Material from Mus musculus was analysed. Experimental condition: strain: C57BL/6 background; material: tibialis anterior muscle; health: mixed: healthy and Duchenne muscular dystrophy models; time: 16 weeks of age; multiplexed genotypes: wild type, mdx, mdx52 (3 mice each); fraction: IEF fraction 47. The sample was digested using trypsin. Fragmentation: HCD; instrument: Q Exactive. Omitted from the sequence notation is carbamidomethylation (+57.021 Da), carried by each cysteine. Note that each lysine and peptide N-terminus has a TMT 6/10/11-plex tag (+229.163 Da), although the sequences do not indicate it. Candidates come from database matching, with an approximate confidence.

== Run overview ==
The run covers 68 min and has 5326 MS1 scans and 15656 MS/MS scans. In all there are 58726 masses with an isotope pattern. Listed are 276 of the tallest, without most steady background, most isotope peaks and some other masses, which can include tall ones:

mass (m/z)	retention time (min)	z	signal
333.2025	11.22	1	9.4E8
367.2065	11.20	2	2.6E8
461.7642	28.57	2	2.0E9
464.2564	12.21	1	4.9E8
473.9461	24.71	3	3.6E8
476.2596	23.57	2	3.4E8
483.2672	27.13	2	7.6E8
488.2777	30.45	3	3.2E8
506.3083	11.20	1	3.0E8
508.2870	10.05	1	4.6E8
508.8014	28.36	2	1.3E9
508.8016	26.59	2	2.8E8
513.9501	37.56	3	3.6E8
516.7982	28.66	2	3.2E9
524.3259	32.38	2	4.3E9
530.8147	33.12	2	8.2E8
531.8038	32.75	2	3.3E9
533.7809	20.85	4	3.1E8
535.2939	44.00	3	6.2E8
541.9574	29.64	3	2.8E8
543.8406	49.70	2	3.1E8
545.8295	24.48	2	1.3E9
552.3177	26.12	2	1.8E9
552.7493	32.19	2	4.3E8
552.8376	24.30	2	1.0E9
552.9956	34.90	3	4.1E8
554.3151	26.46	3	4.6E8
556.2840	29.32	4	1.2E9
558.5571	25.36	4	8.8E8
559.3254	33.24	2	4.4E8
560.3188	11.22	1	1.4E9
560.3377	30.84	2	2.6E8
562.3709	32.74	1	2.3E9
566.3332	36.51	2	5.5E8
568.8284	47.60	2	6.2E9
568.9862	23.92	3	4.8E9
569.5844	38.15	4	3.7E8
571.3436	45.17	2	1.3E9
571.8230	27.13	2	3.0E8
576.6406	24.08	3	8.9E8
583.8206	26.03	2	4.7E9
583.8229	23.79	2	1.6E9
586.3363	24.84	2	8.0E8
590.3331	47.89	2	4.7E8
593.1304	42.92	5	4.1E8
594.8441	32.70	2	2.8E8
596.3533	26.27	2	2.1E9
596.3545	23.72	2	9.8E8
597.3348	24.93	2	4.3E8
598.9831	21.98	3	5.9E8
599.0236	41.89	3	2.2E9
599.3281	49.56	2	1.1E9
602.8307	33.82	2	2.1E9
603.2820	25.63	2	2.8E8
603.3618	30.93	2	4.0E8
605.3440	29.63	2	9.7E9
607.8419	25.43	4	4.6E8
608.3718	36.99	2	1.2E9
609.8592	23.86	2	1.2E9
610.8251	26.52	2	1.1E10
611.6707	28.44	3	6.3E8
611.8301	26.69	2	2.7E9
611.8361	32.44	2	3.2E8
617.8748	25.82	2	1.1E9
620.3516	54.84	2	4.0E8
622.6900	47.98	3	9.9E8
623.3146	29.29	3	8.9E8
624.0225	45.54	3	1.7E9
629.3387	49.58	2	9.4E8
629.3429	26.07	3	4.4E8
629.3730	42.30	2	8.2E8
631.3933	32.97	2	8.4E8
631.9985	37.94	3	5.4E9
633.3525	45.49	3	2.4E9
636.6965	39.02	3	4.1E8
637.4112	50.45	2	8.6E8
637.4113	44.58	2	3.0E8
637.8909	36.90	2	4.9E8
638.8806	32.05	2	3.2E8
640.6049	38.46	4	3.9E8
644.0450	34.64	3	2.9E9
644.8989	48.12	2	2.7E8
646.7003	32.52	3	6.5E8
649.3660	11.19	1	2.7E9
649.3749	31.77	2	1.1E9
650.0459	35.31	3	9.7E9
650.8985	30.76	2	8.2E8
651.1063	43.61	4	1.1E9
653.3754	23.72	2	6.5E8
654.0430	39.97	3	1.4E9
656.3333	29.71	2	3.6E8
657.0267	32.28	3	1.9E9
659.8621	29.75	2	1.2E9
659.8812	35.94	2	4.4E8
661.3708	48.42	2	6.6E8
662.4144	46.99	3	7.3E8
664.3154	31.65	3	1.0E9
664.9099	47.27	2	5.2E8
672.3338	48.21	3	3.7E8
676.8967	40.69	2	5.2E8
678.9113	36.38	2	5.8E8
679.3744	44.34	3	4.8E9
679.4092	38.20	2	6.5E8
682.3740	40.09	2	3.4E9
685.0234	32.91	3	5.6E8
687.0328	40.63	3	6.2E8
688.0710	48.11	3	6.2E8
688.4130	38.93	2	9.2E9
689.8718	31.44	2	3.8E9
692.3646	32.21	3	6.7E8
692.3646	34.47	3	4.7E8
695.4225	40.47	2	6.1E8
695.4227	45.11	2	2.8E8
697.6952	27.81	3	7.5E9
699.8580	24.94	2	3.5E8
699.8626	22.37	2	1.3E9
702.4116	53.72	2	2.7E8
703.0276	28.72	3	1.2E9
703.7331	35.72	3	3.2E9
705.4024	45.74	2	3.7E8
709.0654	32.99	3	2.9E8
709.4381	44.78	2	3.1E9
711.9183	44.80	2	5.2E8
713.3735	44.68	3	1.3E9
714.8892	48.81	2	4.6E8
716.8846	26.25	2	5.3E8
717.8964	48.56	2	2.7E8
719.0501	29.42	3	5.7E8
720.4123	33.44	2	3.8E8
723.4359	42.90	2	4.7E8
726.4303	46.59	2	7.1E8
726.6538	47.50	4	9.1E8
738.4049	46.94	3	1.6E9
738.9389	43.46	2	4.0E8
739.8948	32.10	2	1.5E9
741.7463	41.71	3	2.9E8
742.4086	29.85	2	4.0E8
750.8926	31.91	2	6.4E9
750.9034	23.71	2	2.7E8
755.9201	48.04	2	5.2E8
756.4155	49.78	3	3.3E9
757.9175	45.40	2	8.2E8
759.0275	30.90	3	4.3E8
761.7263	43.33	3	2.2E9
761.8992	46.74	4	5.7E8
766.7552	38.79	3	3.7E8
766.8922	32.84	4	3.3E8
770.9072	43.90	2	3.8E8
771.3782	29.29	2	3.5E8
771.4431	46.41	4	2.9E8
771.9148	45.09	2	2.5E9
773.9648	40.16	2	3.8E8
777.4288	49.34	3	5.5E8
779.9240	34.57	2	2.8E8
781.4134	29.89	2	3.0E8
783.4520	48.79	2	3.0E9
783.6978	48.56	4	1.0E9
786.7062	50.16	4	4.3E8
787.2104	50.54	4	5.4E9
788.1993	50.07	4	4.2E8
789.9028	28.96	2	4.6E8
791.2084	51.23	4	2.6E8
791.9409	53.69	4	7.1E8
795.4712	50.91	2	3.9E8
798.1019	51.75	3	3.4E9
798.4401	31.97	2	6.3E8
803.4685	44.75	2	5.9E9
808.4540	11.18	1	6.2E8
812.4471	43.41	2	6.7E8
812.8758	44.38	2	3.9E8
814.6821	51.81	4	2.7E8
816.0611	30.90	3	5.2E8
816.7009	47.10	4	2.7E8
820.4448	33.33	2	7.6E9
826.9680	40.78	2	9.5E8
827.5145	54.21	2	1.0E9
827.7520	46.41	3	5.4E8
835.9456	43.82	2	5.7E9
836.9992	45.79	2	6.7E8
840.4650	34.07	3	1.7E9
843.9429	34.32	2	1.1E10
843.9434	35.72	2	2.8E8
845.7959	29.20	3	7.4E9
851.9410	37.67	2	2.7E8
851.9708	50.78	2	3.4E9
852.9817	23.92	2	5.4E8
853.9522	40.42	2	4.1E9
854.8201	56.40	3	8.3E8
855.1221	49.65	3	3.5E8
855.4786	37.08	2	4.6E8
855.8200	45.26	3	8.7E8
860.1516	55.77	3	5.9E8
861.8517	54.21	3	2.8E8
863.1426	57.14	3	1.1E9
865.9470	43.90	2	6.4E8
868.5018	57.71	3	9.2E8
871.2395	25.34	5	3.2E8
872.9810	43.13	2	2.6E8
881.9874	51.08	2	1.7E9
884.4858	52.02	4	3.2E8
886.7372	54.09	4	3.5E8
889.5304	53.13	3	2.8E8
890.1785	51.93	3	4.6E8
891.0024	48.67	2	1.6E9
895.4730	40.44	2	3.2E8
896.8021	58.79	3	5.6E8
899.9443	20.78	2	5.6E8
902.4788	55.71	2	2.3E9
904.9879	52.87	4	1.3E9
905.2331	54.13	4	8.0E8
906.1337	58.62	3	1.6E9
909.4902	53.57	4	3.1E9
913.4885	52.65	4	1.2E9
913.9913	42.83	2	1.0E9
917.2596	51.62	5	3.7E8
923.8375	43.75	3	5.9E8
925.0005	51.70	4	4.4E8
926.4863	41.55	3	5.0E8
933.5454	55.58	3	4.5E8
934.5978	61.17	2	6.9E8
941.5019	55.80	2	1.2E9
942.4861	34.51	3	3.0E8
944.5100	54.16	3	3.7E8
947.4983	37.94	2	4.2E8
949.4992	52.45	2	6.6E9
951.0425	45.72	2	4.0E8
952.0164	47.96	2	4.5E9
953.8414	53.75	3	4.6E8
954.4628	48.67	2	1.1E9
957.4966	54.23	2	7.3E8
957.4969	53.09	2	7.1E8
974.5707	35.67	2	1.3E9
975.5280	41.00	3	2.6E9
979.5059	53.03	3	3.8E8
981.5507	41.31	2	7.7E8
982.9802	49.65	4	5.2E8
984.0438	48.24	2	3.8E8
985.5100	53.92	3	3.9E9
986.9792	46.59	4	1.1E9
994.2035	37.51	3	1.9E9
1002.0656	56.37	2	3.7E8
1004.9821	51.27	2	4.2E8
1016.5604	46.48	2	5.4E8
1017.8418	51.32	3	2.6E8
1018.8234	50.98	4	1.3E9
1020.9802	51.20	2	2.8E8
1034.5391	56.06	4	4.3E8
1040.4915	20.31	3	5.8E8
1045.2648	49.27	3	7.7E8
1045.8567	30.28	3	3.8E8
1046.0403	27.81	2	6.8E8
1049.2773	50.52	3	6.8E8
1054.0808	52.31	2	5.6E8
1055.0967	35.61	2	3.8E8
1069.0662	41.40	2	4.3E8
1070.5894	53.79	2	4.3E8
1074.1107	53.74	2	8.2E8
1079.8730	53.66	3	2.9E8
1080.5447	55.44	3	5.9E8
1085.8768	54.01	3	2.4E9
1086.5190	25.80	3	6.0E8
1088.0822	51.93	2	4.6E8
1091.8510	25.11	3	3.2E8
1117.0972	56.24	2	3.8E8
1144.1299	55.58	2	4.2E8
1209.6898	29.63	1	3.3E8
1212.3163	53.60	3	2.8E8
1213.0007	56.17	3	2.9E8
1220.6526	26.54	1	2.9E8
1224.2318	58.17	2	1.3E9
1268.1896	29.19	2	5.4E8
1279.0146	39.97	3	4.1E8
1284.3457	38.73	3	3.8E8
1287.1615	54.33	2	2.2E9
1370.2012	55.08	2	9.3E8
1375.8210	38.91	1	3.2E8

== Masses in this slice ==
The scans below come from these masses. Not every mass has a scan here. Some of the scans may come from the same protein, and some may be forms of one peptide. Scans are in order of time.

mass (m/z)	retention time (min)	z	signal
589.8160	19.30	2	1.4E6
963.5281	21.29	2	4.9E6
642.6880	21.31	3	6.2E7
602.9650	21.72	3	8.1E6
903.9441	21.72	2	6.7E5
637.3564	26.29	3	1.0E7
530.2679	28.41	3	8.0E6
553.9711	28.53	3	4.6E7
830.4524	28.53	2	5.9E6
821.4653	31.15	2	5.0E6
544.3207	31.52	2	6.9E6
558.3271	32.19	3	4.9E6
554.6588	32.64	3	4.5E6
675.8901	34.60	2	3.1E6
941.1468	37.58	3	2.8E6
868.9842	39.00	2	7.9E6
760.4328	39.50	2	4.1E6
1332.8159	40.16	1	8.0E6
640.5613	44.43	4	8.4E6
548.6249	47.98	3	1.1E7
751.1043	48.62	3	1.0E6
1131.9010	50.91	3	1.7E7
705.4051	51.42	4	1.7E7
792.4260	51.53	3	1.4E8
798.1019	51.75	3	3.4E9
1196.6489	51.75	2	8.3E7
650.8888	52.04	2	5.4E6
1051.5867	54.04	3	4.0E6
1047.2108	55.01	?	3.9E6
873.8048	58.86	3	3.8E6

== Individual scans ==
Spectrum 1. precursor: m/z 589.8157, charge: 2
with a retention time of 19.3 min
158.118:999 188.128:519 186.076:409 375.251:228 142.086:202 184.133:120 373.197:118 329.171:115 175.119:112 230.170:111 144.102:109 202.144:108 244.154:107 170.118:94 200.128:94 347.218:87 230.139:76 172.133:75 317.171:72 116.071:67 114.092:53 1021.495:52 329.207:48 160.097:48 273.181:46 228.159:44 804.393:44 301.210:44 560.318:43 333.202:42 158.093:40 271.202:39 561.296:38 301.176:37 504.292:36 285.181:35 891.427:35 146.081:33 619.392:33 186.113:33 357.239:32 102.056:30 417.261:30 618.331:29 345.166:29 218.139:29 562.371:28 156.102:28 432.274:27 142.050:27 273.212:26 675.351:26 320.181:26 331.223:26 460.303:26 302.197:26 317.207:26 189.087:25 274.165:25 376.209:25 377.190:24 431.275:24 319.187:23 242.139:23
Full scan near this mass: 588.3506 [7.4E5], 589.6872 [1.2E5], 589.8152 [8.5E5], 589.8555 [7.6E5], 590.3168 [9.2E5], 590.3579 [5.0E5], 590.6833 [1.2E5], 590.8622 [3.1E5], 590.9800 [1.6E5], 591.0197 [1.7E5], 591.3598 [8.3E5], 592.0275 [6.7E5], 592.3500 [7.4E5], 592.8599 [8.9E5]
Proposed peptide: ATSEGESLR [strong]
Protein: Striated muscle-specific serine/threonine-protein kinase (Speg, Q62407)
Fragment annotation: 102.056 is immonium E, 158.093 is y1-NH3, 175.119 is y1, 230.170 is cleaved tag, 273.212 is a1, 301.210 is b1, 561.296 is y5, 618.331 is b4, 675.351 is b5, 804.393 is b6, 891.427 is b7

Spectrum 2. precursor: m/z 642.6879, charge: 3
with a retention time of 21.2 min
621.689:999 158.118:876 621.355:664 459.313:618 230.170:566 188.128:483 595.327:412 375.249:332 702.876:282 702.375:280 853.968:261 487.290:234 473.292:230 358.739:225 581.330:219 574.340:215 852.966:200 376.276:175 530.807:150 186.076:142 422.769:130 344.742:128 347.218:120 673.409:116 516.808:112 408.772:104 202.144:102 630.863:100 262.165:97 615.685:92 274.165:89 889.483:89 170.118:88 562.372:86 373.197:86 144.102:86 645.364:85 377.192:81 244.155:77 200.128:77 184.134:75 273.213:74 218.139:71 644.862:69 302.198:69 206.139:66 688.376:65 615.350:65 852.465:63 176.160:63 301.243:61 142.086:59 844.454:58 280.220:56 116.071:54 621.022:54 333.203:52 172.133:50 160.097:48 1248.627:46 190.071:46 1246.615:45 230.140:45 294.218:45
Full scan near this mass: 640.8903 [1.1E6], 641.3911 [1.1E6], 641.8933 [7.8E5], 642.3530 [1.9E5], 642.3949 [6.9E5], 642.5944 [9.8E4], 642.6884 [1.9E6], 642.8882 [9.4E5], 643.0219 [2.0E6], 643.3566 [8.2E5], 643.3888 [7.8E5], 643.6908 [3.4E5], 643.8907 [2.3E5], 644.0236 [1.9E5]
Proposed peptide: KEQESEVDM(+15.99)K [very strong]
Protein: NADH dehydrogenase [ubiquinone] iron-sulfur protein 8, mitochondrial (Ndufs8, Q8K3J1)
Fragment annotation: 230.170 is cleaved tag, 294.218 is b1(2+), 358.739 is b2(2+), 376.276 is y1, 422.769 is b3(2+), 459.313 is y2-CH4SO, 487.290 is b4(2+), 530.807 is b5(2+), 574.340 is y3-CH4SO, 595.327 is b6(2+), 621.355 is p-CH4SO(3+), 621.689 is p-CH4SO(3+) M+1, 644.862 is b7(2+), 645.364 is b7(2+) M+1, 673.409 is y4-CH4SO, 702.375 is b8(2+), 702.876 is b8(2+) M+1, 889.483 is y6-CH4SO

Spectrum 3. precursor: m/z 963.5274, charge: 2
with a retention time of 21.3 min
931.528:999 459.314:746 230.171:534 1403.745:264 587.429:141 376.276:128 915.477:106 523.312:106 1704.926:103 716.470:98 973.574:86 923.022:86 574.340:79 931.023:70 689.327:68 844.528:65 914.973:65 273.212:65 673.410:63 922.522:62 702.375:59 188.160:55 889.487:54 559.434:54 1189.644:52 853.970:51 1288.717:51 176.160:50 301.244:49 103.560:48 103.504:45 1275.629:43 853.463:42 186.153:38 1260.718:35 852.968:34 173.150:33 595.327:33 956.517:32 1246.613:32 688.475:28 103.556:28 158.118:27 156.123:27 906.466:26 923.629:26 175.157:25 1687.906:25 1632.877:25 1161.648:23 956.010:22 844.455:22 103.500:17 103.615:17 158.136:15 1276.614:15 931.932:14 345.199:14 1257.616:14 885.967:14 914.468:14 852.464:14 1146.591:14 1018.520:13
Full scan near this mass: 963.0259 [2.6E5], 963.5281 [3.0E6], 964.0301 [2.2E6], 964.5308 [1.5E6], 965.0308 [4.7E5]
The same neutral mass as scan 2, at another charge and at about the same time. Shared peaks include that scan's b6(2+), b8(2+) and y1.
Proposed peptide: KEQESEVDM(+15.99)K [very strong]
Protein: NADH dehydrogenase [ubiquinone] iron-sulfur protein 8, mitochondrial (Ndufs8, Q8K3J1)
Fragment annotation: 230.171 is cleaved tag, 376.276 is y1, 459.314 is y2-CH4SO, 523.312 is y2, 559.434 is a1, 574.340 is y3-CH4SO, 587.429 is b1, 595.327 is b6(2+), 673.410 is y4-CH4SO, 688.475 is a2, 702.375 is b8(2+), 716.470 is b2, 844.528 is b3, 889.487 is y6-CH4SO, 931.528 is p-CH4SO(2+), 973.574 is b4, 1018.520 is y7-CH4SO, 1146.591 is y8-CH4SO, 1161.648 is a6, 1189.644 is b6, 1260.718 is a7, 1275.629 is y9-CH4SO, 1288.717 is b7, 1403.745 is b8

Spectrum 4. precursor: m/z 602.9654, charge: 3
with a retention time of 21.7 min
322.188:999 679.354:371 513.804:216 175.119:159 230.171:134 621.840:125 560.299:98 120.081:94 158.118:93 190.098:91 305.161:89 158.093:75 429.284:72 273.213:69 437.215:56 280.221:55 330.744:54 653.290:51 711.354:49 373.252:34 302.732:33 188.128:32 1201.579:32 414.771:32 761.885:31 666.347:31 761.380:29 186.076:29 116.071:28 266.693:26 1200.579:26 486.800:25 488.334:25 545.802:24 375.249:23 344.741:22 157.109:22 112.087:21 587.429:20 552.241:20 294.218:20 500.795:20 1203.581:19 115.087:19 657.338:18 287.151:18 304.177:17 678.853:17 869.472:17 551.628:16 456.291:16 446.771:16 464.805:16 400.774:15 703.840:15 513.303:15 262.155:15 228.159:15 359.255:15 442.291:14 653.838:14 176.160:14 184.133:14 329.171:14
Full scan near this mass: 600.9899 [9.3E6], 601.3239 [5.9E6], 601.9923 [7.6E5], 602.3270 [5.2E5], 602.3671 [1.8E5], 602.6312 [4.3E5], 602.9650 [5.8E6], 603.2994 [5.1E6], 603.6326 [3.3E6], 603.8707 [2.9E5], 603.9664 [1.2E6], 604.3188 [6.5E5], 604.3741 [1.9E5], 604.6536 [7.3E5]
Proposed peptide: KTGM(+15.99)M(+15.99)DTDDFR [very strong]
Protein: a variant or close relative of Alpha-actinin-3 (Actn3, O88990)
Fragment annotation: 112.087 is immonium R-NH3, 120.081 is immonium F, 157.109 is y1-H2O, 158.093 is y1-NH3, 175.119 is y1, 230.171 is cleaved tag, 294.218 is b1(2+), 304.177 is y2-H2O, 305.161 is y2-NH3, 322.188 is y2, 344.741 is b2(2+), 373.252 is b3(2+), 437.215 is y3, 446.771 is b4(2+), 552.241 is y4, 587.429 is b1, 653.290 is y5

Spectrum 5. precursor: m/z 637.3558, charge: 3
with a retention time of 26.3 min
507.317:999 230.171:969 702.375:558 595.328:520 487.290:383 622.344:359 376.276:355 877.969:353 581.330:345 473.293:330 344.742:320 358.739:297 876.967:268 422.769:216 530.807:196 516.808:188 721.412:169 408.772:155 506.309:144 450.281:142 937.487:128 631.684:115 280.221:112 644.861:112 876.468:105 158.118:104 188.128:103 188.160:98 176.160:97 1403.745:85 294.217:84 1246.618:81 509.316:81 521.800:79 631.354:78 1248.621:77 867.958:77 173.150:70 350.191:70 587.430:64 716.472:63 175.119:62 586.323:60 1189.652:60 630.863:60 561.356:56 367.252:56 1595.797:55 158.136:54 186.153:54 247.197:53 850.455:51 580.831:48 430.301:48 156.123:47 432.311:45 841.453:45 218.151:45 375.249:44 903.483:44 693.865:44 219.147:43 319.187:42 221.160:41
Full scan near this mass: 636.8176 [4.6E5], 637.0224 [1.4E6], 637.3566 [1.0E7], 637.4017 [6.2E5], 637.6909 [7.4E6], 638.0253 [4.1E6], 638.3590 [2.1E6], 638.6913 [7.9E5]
Relative to scan 3, this peptide measures about 15.99 Da lighter. Recurring here: that scan's b1, b2, b6, b6(2+), b8, b8(2+) and y1. Moved by the same mass: that scan's y2 to 507.317.
Proposed peptide: KEQESEVDMK [very strong]
Protein: NADH dehydrogenase [ubiquinone] iron-sulfur protein 8, mitochondrial (Ndufs8, Q8K3J1)
Fragment annotation: 230.171 is cleaved tag, 294.217 is b1(2+), 358.739 is b2(2+), 376.276 is y1, 422.769 is b3(2+), 487.290 is b4(2+), 507.317 is y2, 521.800 is b5-H2O(2+), 530.807 is b5(2+), 586.323 is b6-H2O(2+), 587.430 is b1, 595.328 is b6(2+), 622.344 is y3, 631.354 is p-H2O(3+), 631.684 is p-NH3(3+), 644.861 is b7(2+), 693.865 is b8-NH3(2+), 702.375 is b8(2+), 716.472 is b2, 721.412 is y4, 850.455 is y5, 937.487 is y6, 1189.652 is b6, 1403.745 is b8

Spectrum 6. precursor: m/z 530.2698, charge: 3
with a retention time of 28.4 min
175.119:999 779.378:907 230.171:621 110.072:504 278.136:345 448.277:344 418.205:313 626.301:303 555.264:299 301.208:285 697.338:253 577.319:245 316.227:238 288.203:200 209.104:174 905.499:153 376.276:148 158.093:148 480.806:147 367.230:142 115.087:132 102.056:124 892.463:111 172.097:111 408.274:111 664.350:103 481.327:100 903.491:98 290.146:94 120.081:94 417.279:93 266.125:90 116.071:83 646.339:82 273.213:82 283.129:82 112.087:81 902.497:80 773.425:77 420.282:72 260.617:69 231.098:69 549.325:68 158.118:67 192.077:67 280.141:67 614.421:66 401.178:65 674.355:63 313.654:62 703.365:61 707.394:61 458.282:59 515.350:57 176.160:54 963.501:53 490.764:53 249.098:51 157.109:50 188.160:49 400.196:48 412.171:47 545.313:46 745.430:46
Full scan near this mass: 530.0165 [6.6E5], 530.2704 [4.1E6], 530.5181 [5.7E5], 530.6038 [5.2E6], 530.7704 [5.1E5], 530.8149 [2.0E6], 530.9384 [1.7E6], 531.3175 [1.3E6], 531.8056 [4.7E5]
Proposed peptide: AFESDLAAHQDR [very strong]
Protein: Alpha-actinin-3 (Actn3, O88990) (or a close relative)
Fragment annotation: 102.056 is immonium E, 110.072 is immonium H, 112.087 is immonium R-NH3, 120.081 is immonium F, 157.109 is y1-H2O, 158.093 is y1-NH3, 175.119 is y1, 209.104 is int. AH, 230.171 is cleaved tag, 266.125 is int. HQ, 273.213 is a1, 278.136 is y4(2+), 280.141 is int. AAH, 290.146 is y2, 301.208 is b1, 313.654 is y5(2+), 400.196 is y3-H2O, 401.178 is y3-NH3, 418.205 is y3, 420.282 is a2, 448.277 is b2, 549.325 is a3, 555.264 is y4, 577.319 is b3, 626.301 is y5, 646.339 is b4-H2O, 664.350 is b4, 697.338 is y6, 779.378 is b5, 892.463 is b6, 963.501 is b7

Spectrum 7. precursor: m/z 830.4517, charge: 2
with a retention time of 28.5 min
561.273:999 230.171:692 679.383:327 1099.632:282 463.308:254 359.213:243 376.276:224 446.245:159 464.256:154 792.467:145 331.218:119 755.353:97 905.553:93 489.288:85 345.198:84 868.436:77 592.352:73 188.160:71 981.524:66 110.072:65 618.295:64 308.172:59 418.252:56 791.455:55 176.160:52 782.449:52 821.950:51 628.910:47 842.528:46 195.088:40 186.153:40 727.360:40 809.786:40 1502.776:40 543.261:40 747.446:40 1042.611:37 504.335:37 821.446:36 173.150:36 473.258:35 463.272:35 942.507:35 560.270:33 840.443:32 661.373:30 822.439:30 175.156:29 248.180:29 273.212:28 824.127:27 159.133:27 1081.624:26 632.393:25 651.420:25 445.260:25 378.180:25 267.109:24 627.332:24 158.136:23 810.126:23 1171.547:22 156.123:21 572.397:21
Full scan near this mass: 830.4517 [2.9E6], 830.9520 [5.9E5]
Proposed peptide: ESN(+0.98)GHLISESK [very strong]
Protein: Starch-binding domain-containing protein 1 (Stbd1, Q8C7E7)
Fragment annotation: 110.072 is immonium H, 195.088 is int. GH, 230.171 is cleaved tag, 308.172 is int. GHL, 331.218 is a1, 359.213 is b1, 376.276 is y1, 378.180 is b5(2+), 418.252 is a2, 446.245 is b2, 463.308 is y2, 543.261 is b3-H2O, 561.273 is b3, 592.352 is y3, 618.295 is b4, 661.373 is y4-H2O, 679.383 is y4, 727.360 is a5, 755.353 is b5, 792.467 is y5, 821.446 is p-H2O(2+), 821.950 is p-H2O(2+) M+1, 840.443 is a6, 868.436 is b6, 905.553 is y6, 981.524 is b7, 1042.611 is y7, 1081.624 is y8-H2O, 1099.632 is y8

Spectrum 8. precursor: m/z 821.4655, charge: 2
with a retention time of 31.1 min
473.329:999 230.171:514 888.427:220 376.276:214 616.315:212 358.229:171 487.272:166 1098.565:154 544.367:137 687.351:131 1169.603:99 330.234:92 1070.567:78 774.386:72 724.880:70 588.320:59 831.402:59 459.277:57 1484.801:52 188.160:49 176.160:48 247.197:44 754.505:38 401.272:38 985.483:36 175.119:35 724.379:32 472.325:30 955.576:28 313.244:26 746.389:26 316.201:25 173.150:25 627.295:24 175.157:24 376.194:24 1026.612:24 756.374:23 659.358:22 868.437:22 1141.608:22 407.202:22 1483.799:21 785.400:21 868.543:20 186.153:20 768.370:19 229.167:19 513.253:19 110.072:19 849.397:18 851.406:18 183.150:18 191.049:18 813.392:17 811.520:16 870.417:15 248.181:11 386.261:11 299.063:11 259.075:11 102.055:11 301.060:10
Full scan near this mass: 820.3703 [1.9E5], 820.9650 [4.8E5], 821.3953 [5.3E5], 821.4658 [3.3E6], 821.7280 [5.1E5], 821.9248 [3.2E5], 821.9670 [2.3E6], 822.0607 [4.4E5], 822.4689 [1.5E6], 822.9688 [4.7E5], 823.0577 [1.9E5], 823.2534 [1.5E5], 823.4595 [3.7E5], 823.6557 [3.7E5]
Proposed peptide: QEEASGGPLAPK [very strong]
Protein: Vasodilator-stimulated phosphoprotein (Vasp, P70460)
Fragment annotation: 102.055 is immonium E, 230.171 is cleaved tag, 330.234 is a1, 358.229 is b1, 376.276 is y1, 459.277 is a2, 473.329 is y2, 487.272 is b2, 544.367 is y3, 588.320 is a3, 616.315 is b3, 659.358 is a4, 687.351 is b4, 746.389 is a5, 754.505 is y5, 756.374 is b5-H2O, 774.386 is b5, 811.520 is y6, 813.392 is b6-H2O, 831.402 is b6, 868.543 is y7, 870.417 is b7-H2O, 888.427 is b7, 955.576 is y8, 985.483 is b8, 1026.612 is y9, 1070.567 is a9, 1098.565 is b9, 1141.608 is a10, 1169.603 is b10

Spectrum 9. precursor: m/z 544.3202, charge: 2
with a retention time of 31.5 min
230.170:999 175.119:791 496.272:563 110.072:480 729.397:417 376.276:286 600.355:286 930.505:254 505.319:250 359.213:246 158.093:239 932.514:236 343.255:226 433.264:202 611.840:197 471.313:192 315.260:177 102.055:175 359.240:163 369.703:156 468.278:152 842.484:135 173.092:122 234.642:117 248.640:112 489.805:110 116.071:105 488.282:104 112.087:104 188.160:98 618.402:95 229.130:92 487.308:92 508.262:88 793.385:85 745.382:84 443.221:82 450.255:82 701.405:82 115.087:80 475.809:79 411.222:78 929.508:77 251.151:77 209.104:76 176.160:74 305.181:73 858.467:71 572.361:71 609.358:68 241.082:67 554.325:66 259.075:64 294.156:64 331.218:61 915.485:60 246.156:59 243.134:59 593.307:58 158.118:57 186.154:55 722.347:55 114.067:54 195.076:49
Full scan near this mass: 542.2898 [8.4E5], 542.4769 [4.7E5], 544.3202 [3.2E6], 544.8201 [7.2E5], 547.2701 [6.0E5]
Proposed peptide: LQEELAR [strong]
Protein: Alpha-actinin-3 (Actn3, O88990) (or a close relative)
Fragment annotation: 102.055 is immonium E, 112.087 is immonium R-NH3, 158.093 is y1-NH3, 175.119 is y1, 229.130 is y2-NH3, 230.170 is cleaved tag, 246.156 is y2, 315.260 is a1, 343.255 is b1, 359.240 is y3, 471.313 is b2, 488.282 is y4, 572.361 is a3, 600.355 is b3, 701.405 is a4, 729.397 is b4, 745.382 is y6, 842.484 is b5

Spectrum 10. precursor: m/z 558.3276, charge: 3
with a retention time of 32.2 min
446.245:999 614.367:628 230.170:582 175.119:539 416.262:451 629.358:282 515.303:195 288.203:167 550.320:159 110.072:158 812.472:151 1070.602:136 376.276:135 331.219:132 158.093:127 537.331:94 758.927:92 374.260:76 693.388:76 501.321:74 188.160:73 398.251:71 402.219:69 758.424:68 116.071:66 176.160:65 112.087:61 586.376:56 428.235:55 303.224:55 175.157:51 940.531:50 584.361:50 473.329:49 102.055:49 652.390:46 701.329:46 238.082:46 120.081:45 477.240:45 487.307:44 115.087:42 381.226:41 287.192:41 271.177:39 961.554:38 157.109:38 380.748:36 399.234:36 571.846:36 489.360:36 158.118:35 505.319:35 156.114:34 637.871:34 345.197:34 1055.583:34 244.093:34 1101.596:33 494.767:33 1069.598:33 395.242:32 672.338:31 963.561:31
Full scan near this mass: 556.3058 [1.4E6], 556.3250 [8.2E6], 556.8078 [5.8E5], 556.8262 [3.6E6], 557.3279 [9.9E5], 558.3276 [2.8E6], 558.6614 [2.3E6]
Proposed peptide: TDPEKLDQIR [very strong]
Protein: T-complex protein 1 subunit alpha (Tcp1, P11983)
Fragment annotation: 102.055 is immonium E, 112.087 is immonium R-NH3, 157.109 is y1-H2O, 158.093 is y1-NH3, 175.119 is y1, 230.170 is cleaved tag, 244.093 is int. DQ, 271.177 is y2-NH3, 288.203 is y2, 303.224 is a1, 331.219 is b1, 398.251 is y3-H2O, 399.234 is y3-NH3, 416.262 is y3, 428.235 is b2-H2O, 446.245 is b2, 487.307 is int. EK, 501.321 is y6(2+), 515.303 is b5(2+), 571.846 is b6(2+), 584.361 is int. PEK, 586.376 is int. KLD, 614.367 is y8(2+), 629.358 is b7(2+), 672.338 is b4, 693.388 is b8(2+), 812.472 is int. PEKLD, 940.531 is int. PEKLDQ

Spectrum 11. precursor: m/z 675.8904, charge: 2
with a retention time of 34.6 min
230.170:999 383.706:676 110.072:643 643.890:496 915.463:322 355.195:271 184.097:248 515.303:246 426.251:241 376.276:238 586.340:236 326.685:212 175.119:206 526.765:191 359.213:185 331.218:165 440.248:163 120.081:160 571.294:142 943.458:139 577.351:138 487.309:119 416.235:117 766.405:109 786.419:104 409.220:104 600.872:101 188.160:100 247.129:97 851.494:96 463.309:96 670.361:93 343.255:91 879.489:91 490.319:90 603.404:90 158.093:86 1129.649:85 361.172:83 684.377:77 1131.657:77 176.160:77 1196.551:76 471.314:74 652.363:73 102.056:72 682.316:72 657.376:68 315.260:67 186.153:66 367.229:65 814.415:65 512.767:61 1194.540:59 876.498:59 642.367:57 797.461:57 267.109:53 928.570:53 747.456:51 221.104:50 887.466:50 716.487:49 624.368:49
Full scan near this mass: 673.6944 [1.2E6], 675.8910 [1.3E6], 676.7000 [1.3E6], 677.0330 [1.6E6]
Proposed peptide: EM(+15.99)EILNK [strong]
Protein: CRK SH3-binding GNRP (Rapgef1, Q3UHC1)
Fragment annotation: 102.056 is immonium E, 230.170 is cleaved tag, 331.218 is a1, 359.213 is b1, 376.276 is y1, 490.319 is y2, 571.294 is b3-CH4SO, 603.404 is y3, 643.890 is p-CH4SO(2+), 684.377 is b4-CH4SO, 716.487 is y4, 797.461 is b5-CH4SO, 928.570 is y6-CH4SO

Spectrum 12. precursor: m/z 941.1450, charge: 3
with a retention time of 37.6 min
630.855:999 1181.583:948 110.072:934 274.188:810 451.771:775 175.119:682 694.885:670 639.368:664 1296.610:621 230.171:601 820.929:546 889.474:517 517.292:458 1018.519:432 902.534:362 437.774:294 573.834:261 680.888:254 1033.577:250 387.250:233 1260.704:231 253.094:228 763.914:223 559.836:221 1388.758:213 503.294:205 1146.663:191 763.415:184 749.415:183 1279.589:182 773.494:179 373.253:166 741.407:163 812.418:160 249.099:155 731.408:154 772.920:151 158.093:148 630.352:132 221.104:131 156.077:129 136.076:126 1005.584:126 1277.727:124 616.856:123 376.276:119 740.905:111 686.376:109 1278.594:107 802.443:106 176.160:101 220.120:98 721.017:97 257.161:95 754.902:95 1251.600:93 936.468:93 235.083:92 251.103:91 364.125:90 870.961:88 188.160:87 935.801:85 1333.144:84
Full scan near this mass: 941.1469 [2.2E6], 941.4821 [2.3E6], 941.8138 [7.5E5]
Proposed peptide: GKEEMLNQHDYESASLQEVR [very strong]
Protein: Alpha-actinin-3 (Actn3, O88990)
Fragment annotation: 110.072 is immonium H, 136.076 is immonium Y, 158.093 is y1-NH3, 175.119 is y1, 230.171 is cleaved tag, 253.094 is int. HD, 257.161 is y2-NH3, 274.188 is y2, 387.250 is b3(2+), 451.771 is b4(2+), 517.292 is b5(2+), 573.834 is b6(2+), 630.855 is b7(2+), 686.376 is b8-NH3(2+), 694.885 is b8(2+), 731.408 is y6, 754.902 is b9-NH3(2+), 763.415 is b9(2+), 763.914 is b9(2+) M+1, 773.494 is b3, 802.443 is y7, 812.418 is b10-NH3(2+), 820.929 is b10(2+), 889.474 is y8, 902.534 is b4, 1005.584 is a5, 1018.519 is y9, 1033.577 is b5, 1146.663 is b6, 1181.583 is y10, 1260.704 is b7, 1278.594 is y11-H2O, 1279.589 is y11-NH3, 1296.610 is y11, 1388.758 is b8

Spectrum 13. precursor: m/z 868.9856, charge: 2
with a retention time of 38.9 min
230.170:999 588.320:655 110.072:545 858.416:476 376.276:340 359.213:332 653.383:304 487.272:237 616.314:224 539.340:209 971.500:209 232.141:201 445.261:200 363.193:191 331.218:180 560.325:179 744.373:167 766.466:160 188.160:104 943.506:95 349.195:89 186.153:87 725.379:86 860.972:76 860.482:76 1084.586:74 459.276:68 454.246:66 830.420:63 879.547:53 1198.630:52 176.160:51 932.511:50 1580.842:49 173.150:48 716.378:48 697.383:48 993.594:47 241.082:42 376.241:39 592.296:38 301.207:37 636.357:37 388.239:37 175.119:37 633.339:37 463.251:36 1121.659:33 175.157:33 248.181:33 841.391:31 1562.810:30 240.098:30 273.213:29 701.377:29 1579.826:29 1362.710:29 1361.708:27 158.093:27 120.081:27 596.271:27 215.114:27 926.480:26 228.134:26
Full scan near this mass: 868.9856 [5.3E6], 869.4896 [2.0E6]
Proposed peptide: Q(+0.98)QEQNIINYK [very strong]
Protein: Alpha-actinin-3 (Actn3, O88990)
Fragment annotation: 228.134 is int. NI, 230.170 is cleaved tag, 331.218 is a1, 359.213 is b1, 376.276 is y1, 459.276 is a2, 487.272 is b2, 539.340 is y2, 588.320 is a3, 616.314 is b3, 636.357 is y3-NH3, 653.383 is y3, 716.378 is a4, 744.373 is b4, 766.466 is y4, 830.420 is a5, 841.391 is b5-NH3, 858.416 is b5, 879.547 is y5, 943.506 is a6, 971.500 is b6, 993.594 is y6, 1084.586 is b7, 1121.659 is y7, 1198.630 is b8

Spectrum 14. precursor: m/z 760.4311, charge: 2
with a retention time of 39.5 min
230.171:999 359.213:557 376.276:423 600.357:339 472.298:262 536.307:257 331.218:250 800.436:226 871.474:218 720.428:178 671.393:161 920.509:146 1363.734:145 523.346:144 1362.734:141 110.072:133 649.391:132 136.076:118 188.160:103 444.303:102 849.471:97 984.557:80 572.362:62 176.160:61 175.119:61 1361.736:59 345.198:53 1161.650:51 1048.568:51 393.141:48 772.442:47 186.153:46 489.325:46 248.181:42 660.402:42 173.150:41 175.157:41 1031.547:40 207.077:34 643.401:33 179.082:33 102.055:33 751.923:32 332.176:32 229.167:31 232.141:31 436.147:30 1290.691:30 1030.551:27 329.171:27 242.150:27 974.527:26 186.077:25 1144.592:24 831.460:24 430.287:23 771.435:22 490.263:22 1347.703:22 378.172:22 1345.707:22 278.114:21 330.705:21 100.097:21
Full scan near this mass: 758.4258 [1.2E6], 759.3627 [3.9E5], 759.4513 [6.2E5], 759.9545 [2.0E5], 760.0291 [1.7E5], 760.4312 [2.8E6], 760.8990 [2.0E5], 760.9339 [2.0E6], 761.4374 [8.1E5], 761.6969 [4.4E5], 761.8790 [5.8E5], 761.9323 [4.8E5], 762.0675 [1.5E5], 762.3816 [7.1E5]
Proposed peptide: ELQAEALCK [very strong]
Protein: BAG family molecular chaperone regulator 1 (Bag1, Q60739)
Fragment annotation: 102.055 is immonium E, 230.171 is cleaved tag, 242.150 is int. LQ, 331.218 is a1, 359.213 is b1, 376.276 is y1, 444.303 is a2, 472.298 is b2, 536.307 is y2, 572.362 is a3, 600.357 is b3, 643.401 is a4, 649.391 is y3, 671.393 is b4, 720.428 is y4, 751.923 is p-NH3(2+), 772.442 is a5, 800.436 is b5, 831.460 is y5-H2O, 849.471 is y5, 871.474 is b6, 920.509 is y6, 984.557 is b7, 1030.551 is y7-H2O, 1031.547 is y7-NH3, 1048.568 is y7, 1144.592 is b8, 1161.650 is y8

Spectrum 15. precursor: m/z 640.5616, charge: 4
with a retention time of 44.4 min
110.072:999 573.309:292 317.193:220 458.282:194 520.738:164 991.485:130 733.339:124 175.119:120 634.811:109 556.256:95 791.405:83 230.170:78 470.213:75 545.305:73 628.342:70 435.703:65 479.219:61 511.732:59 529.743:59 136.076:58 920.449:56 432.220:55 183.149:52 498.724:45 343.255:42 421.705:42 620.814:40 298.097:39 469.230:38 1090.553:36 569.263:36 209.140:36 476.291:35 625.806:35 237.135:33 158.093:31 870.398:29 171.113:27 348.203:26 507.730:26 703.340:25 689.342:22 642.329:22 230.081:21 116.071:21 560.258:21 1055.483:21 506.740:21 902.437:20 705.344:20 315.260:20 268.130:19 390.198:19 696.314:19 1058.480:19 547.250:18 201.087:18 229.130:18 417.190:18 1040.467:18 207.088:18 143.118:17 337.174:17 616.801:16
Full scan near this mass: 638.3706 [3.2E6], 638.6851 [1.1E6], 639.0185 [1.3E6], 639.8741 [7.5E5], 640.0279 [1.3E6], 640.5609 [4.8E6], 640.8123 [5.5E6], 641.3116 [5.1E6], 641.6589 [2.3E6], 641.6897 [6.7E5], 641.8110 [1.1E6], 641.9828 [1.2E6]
Proposed peptide: LDN(+0.98)CHSTPLHVAEYM(+15.99)LDAAR [very strong]
Protein: Glycogen debranching enzyme (Agl, F8VPN4)
Fragment annotation: 110.072 is immonium H, 136.076 is immonium Y, 143.118 is int. VA-CO, 158.093 is y1-NH3, 171.113 is int. VA, 175.119 is y1, 201.087 is int. AE, 209.140 is int. HV-CO, 229.130 is y2-NH3, 230.170 is cleaved tag, 237.135 is int. HV, 298.097 is int. CH, 315.260 is a1, 317.193 is y3, 343.255 is b1, 348.203 is int. PLH, 432.220 is y4, 435.703 is b5(2+), 458.282 is b2, 469.230 is b10(3+), 470.213 is b6-H2O(2+), 479.219 is b6(2+), 520.738 is b7-H2O(2+), 529.743 is b7(2+), 545.305 is y5, 569.263 is b8-H2O(2+), 573.309 is b3, 625.806 is b9-H2O(2+), 628.342 is y6-CH4SO, 634.811 is b9(2+), 703.340 is b10(2+), 705.344 is a4, 733.339 is b4, 791.405 is y7-CH4SO, 870.398 is b5, 920.449 is y8-CH4SO, 991.485 is y9-CH4SO, 1040.467 is b7-H2O, 1055.483 is y9, 1058.480 is b7, 1090.553 is y10-CH4SO

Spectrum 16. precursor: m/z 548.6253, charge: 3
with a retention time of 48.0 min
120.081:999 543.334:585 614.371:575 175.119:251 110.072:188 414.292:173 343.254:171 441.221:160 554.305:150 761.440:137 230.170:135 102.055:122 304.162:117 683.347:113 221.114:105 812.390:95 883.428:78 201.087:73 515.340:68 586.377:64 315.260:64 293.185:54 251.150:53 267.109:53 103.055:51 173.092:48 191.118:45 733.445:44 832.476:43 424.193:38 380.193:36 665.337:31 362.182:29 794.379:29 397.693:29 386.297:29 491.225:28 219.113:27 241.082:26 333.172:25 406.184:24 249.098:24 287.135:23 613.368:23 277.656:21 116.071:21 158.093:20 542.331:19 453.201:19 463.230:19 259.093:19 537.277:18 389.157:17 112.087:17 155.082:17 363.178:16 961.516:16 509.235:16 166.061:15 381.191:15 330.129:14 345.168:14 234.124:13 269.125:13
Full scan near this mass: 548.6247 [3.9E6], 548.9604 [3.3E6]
Proposed peptide: LAEAFAEELHER [very strong]
Protein: Methionine synthase (Mtr, A6H5Y3)
Fragment annotation: 102.055 is immonium E, 110.072 is immonium H, 112.087 is immonium R-NH3, 120.081 is immonium F, 158.093 is y1-NH3, 173.092 is int. AE-CO, 175.119 is y1, 191.118 is int. AF-CO, 201.087 is int. AE, 219.113 is int. AF, 221.114 is y3(2+), 230.170 is cleaved tag, 241.082 is int. EE-H2O, 249.098 is int. HE-H2O, 251.150 is int. LH, 259.093 is int. EE, 267.109 is int. HE, 277.656 is y4(2+), 287.135 is y2-NH3, 304.162 is y2, 315.260 is a1, 330.129 is int. AEE, 333.172 is y5-H2O(2+), 343.254 is b1, 362.182 is int. ELH-H2O, 380.193 is int. ELH, 386.297 is a2, 397.693 is y6-H2O(2+), 414.292 is b2, 424.193 is y3-NH3, 441.221 is y3, 509.235 is int. EELH, 515.340 is a3, 537.277 is y4-NH3, 543.334 is b3, 554.305 is y4, 586.377 is a4, 614.371 is b4, 665.337 is y5-H2O, 683.347 is y5, 733.445 is a5, 761.440 is b5, 794.379 is y6-H2O, 812.390 is y6, 832.476 is b6, 883.428 is y7, 961.516 is b7

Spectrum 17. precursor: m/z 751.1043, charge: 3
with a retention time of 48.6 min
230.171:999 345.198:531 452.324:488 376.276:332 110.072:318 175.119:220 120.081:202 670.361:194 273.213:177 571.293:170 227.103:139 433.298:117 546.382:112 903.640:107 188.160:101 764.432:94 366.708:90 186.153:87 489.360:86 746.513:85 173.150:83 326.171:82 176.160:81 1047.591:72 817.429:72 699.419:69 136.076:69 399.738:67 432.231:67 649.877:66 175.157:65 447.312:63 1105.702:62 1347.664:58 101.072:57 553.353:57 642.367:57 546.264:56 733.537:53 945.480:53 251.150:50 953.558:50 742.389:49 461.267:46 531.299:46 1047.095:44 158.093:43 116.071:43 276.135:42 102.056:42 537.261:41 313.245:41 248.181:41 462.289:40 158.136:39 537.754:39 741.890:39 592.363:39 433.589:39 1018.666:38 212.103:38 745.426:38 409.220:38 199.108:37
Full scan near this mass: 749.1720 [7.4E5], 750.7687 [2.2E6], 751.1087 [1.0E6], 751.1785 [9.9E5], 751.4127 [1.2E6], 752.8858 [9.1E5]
Proposed peptide: DPEVFQTVSDGLKK picked at isotope +1 [very strong]
Protein: EH domain-containing protein 3 (Ehd3, Q9QXY6)
Fragment annotation: 101.072 is immonium Q, 102.056 is immonium E, 120.081 is immonium F, 230.171 is cleaved tag, 326.171 is int. PEV, 345.198 is b1, 376.276 is y1, 452.324 is y4(2+), 553.353 is y6(2+), 571.293 is b3, 642.367 is a4, 670.361 is b4, 733.537 is y2, 817.429 is b5, 903.640 is y4, 945.480 is b6, 953.558 is y13(2+), 1018.666 is y5, 1105.702 is y6, 1347.664 is b10

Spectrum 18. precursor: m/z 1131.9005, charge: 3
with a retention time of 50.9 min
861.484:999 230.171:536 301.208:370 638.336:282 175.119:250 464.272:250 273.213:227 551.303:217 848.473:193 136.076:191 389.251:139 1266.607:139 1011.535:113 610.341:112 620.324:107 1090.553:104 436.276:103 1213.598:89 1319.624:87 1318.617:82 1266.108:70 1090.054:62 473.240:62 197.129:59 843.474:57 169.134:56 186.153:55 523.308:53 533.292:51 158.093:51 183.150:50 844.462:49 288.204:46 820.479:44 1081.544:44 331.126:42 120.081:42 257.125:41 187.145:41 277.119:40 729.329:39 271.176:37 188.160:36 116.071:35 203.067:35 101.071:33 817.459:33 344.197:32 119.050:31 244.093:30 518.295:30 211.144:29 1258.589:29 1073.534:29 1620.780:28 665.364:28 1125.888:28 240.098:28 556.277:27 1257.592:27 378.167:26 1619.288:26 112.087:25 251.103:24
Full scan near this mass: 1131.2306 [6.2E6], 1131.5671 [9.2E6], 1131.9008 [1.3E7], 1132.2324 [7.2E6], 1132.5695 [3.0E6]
Proposed peptide: AYSSPLYSDQQYAVSAANRNDPVFETLR picked at isotope +2 [very strong]
Protein: SH3 and cysteine-rich domain-containing protein 3 (Stac3, Q8BZ71)
Fragment annotation: 101.071 is immonium Q, 112.087 is immonium R-NH3, 120.081 is immonium F, 136.076 is immonium Y, 158.093 is y1-NH3, 169.134 is int. PV-CO, 175.119 is y1, 183.150 is int. PL-CO, 197.129 is int. PV, 203.067 is int. SD, 211.144 is int. PL, 230.171 is cleaved tag, 244.093 is int. DQ, 251.103 is int. YS, 257.125 is int. QQ, 271.176 is y2-NH3, 273.213 is a1, 277.119 is int. FE, 288.204 is y2, 301.208 is b1, 331.126 is int. SDQ, 344.197 is int. PVF, 378.167 is int. FET, 389.251 is y3, 436.276 is a2, 464.272 is b2, 473.240 is int. PVFE, 518.295 is y4, 523.308 is a3, 533.292 is b3-H2O, 551.303 is b3, 610.341 is a4, 620.324 is b4-H2O, 638.336 is b4, 665.364 is y5, 820.479 is a6, 843.474 is y7-H2O, 844.462 is y7-NH3, 848.473 is b6, 861.484 is y7, 1011.535 is b7, 1073.534 is y9-NH3, 1081.544 is y19-NH3(2+), 1090.054 is y19(2+), 1090.553 is y9, 1213.598 is b9, 1257.592 is b21-NH3(2+), 1266.108 is b21(2+), 1266.607 is b21(2+) M+1

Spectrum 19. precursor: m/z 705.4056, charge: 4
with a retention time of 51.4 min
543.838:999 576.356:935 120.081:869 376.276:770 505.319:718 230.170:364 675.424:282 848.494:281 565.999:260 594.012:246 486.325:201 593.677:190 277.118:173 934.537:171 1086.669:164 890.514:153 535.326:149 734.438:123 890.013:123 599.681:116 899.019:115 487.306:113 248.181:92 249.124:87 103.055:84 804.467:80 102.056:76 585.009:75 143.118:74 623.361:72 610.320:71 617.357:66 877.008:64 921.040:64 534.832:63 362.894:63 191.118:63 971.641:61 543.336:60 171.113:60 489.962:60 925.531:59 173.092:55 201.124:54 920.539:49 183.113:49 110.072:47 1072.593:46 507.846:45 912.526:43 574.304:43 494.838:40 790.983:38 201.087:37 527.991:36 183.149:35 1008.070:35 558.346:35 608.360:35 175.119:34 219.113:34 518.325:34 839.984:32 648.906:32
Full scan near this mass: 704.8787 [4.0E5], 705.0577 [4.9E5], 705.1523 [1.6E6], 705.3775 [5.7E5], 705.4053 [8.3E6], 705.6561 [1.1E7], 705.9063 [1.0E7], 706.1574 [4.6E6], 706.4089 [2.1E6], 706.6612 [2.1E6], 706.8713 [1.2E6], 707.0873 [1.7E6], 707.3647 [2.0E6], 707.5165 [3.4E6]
Proposed peptide: LRKDDPIGNLN(+0.98)TAFEVAEK [very strong]
Protein: Alpha-actinin-3 (Actn3, O88990)
Fragment annotation: 102.056 is immonium E, 120.081 is immonium F, 143.118 is int. IG-CO, 171.113 is int. IG, 173.092 is int. TA, 191.118 is int. AF-CO, 201.087 is int. AE, 219.113 is int. AF, 230.170 is cleaved tag, 249.124 is int. FE-CO, 277.118 is int. FE, 362.894 is b5(3+), 376.276 is y1, 486.325 is b4(2+), 487.306 is y2-H2O, 489.962 is b9(3+), 505.319 is y2, 534.832 is b5-H2O(2+), 535.326 is b5-NH3(2+), 543.838 is b5(2+), 558.346 is y3-H2O, 565.999 is b11(3+), 576.356 is y3, 599.681 is b12(3+), 610.320 is int. PIGNLN(+0.98), 623.361 is b13(3+), 648.906 is b7(2+), 675.424 is y4, 734.438 is b9(2+), 790.983 is b10(2+), 804.467 is y5, 839.984 is b11-NH3(2+), 848.494 is b11(2+), 890.013 is b12-H2O(2+), 890.514 is b12-H2O(2+) M+1, 899.019 is b12(2+), 925.531 is b13-H2O(2+), 934.537 is b13(2+), 971.641 is b4, 1008.070 is b14(2+), 1072.593 is b15(2+), 1086.669 is b5

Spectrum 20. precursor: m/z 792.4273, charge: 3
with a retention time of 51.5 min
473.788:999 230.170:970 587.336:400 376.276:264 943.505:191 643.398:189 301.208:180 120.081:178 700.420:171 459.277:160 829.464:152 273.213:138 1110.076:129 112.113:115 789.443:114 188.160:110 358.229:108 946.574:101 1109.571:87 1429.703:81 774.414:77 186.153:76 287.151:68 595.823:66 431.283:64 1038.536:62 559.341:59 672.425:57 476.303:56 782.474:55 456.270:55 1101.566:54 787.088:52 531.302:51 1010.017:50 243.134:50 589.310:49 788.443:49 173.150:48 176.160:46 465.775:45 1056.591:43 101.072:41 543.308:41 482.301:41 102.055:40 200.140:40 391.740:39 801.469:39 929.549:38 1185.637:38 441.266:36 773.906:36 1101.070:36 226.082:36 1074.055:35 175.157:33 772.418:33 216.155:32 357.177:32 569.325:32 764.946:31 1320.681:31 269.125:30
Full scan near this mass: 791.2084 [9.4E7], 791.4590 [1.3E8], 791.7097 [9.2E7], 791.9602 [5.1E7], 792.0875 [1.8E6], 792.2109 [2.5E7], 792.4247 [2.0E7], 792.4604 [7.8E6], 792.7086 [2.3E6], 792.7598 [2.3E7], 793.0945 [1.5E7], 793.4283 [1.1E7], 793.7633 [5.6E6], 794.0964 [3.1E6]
Proposed peptide: AGTQIENIEEDFRN(-17.03)GLK [moderate]
Protein: Alpha-actinin-3 (Actn3, O88990) (or a close relative), if the peptide is right
Fragment annotation: 101.072 is immonium Q, 102.055 is immonium E, 120.081 is immonium F, 230.170 is cleaved tag, 243.134 is int. IE, 273.213 is a1, 301.208 is b1, 357.177 is int. IEN, 358.229 is b2, 376.276 is y1, 391.740 is y5-NH3(2+), 431.283 is a3, 441.266 is b3-H2O, 459.277 is b3, 473.788 is y6(2+), 531.302 is y7(2+), 559.341 is a4, 569.325 is b4-H2O, 587.336 is b4, 595.823 is y8(2+), 643.398 is y4, 672.425 is a5, 700.420 is b5, 773.906 is y11(2+), 782.474 is y5-NH3, 801.469 is a6, 829.464 is b6, 929.549 is y6-NH3, 943.505 is b7, 946.574 is y6, 1056.591 is b8, 1185.637 is b9, 1429.703 is b11

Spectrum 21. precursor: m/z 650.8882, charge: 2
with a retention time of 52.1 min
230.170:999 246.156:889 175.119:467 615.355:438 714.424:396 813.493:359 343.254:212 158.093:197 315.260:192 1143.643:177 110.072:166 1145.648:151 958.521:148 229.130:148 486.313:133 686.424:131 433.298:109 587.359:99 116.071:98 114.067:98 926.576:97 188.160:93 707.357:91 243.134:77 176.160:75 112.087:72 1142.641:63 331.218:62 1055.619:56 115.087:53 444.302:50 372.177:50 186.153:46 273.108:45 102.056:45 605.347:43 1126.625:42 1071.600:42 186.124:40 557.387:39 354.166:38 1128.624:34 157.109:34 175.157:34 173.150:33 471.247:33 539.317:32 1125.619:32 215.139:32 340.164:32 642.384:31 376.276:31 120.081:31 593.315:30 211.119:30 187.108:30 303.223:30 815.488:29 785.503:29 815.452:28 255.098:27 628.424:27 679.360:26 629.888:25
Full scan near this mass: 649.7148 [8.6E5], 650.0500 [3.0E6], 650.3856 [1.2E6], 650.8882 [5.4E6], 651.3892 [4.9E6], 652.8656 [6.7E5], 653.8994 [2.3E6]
Proposed peptide: IE(+14.02)EVVLEAR [strong]
Protein: Glycogen debranching enzyme (Agl, F8VPN4)
Fragment annotation: 102.056 is immonium E, 112.087 is immonium R-NH3, 157.109 is y1-H2O, 158.093 is y1-NH3, 175.119 is y1, 215.139 is int. LE-CO, 229.130 is y2-NH3, 230.170 is cleaved tag, 243.134 is int. LE, 246.156 is y2, 255.098 is int. E(+14.02)E-H2O, 273.108 is int. E(+14.02)E, 315.260 is a1, 343.254 is b1, 354.166 is int. E(+14.02)EV-H2O, 372.177 is int. E(+14.02)EV, 471.247 is int. E(+14.02)EVV, 486.313 is b2, 615.355 is b3, 686.424 is y6, 714.424 is b4, 785.503 is a5, 813.493 is b5, 926.576 is b6, 958.521 is y8, 1055.619 is b7

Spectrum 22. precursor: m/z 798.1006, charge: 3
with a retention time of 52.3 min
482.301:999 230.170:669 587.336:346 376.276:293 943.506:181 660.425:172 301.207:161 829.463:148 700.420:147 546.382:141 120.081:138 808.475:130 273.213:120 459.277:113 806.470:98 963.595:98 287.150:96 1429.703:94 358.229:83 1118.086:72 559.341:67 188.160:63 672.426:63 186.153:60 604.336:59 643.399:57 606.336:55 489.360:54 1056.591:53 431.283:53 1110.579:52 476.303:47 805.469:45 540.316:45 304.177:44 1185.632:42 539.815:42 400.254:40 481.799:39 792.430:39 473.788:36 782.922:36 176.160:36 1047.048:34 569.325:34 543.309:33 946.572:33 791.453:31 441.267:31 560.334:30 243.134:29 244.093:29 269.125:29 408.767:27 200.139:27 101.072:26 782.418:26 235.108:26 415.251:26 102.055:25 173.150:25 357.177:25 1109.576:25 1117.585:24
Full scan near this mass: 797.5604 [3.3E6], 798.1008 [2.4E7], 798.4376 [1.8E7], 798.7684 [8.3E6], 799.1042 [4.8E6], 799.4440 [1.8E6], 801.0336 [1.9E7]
Proposed peptide: AGTQIENIEEDFRNGLK [very strong]
Protein: Alpha-actinin-3 (Actn3, O88990) (or a close relative)
Fragment annotation: 101.072 is immonium Q, 102.055 is immonium E, 120.081 is immonium F, 230.170 is cleaved tag, 243.134 is int. IE, 244.093 is int. EN, 273.213 is a1, 301.207 is b1, 304.177 is int. FR, 357.177 is int. IEN, 358.229 is b2, 376.276 is y1, 400.254 is y5-NH3(2+), 408.767 is y5(2+), 431.283 is a3, 441.267 is b3-H2O, 459.277 is b3, 473.788 is y6-NH3(2+), 482.301 is y6(2+), 489.360 is y2, 539.815 is y7(2+), 540.316 is y7(2+) M+1, 546.382 is y3, 559.341 is a4, 569.325 is b4-H2O, 587.336 is b4, 604.336 is y8(2+), 643.399 is y4-NH3, 660.425 is y4, 672.426 is a5, 700.420 is b5, 782.418 is y11(2+), 782.922 is y11(2+) M+1, 792.430 is p-NH3(3+), 829.463 is b6, 943.506 is b7, 946.572 is y6-NH3, 963.595 is y6, 1056.591 is b8, 1185.632 is b9, 1429.703 is b11

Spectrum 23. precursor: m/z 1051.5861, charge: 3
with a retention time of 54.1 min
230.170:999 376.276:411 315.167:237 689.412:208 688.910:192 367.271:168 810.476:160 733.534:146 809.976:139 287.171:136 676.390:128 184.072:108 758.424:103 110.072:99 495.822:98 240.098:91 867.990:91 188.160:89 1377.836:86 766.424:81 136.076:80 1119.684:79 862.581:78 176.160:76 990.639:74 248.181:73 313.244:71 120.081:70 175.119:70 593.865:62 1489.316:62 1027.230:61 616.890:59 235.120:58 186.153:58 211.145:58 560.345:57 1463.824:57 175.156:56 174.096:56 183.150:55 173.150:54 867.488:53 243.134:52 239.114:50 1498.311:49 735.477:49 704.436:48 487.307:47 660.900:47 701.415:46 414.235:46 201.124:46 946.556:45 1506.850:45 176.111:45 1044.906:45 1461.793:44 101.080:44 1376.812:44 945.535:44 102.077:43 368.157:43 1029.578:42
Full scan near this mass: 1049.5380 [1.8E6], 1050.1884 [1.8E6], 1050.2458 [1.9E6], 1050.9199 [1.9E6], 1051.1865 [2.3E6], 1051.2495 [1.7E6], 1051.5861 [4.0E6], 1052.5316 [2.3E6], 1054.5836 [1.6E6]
Proposed peptide: not identified

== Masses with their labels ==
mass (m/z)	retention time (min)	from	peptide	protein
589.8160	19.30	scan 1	ATSEGESLR	Speg
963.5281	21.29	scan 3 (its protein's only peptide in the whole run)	KEQESEVDM(+15.99)K	Ndufs8 (rests on one peptide)
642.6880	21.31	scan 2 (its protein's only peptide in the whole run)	KEQESEVDM(+15.99)K	Ndufs8 (rests on one peptide)
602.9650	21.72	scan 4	KTGM(+15.99)M(+15.99)DTDDFR	a variant or close relative of Actn3
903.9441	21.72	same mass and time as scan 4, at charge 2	KTGM(+15.99)M(+15.99)DTDDFR	a variant or close relative of Actn3
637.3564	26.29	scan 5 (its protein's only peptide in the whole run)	KEQESEVDMK	Ndufs8 (rests on one peptide)
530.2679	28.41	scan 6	AFESDLAAHQDR	Actn3 (or a close relative)
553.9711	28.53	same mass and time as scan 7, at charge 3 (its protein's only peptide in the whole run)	ESN(+0.98)GHLISESK	Stbd1 (rests on one peptide)
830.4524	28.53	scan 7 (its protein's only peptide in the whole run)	ESN(+0.98)GHLISESK	Stbd1 (rests on one peptide)
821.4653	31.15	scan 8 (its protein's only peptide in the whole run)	QEEASGGPLAPK	Vasp (rests on one peptide)
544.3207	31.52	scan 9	LQEELAR	Actn3 (or a close relative)
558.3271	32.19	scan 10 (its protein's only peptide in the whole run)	TDPEKLDQIR	Tcp1 (rests on one peptide)
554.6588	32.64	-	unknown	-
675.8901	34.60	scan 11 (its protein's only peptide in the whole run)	EM(+15.99)EILNK	Rapgef1 (rests on one peptide)
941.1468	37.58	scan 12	GKEEMLNQHDYESASLQEVR	Actn3
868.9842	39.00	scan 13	Q(+0.98)QEQNIINYK	Actn3
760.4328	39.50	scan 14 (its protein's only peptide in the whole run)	ELQAEALCK	Bag1 (rests on one peptide)
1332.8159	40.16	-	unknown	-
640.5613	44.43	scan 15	LDN(+0.98)CHSTPLHVAEYM(+15.99)LDAAR	Agl
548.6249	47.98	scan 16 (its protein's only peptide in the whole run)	LAEAFAEELHER	Mtr (rests on one peptide)
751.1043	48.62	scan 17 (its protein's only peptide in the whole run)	DPEVFQTVSDGLKK picked at isotope +1	Ehd3 (rests on one peptide)
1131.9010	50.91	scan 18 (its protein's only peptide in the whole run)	AYSSPLYSDQQYAVSAANRNDPVFETLR picked at isotope +2	Stac3 (rests on one peptide)
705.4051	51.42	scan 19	LRKDDPIGNLN(+0.98)TAFEVAEK	Actn3
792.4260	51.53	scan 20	AGTQIENIEEDFRN(-17.03)GLK (uncertain)	Actn3 (or a close relative), if the peptide is right
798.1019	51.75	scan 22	AGTQIENIEEDFRNGLK	Actn3 (or a close relative)
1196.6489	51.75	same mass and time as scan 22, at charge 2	AGTQIENIEEDFRNGLK	Actn3 (or a close relative)
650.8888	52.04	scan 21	IE(+14.02)EVVLEAR	Agl
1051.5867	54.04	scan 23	unknown	-
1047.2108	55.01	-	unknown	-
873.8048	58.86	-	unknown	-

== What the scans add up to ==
- Scans 4, 6, 9, 12, 13, 19 and 22: 7 peptides of Alpha-actinin-3 (Actn3, O88990) or of its close relatives. Scan 20 may belong here too.
- Scans 15 and 21: 2 peptides of Glycogen debranching enzyme (Agl, F8VPN4). These scans cover residues 525-544 and 772-780 of its 1532 residues.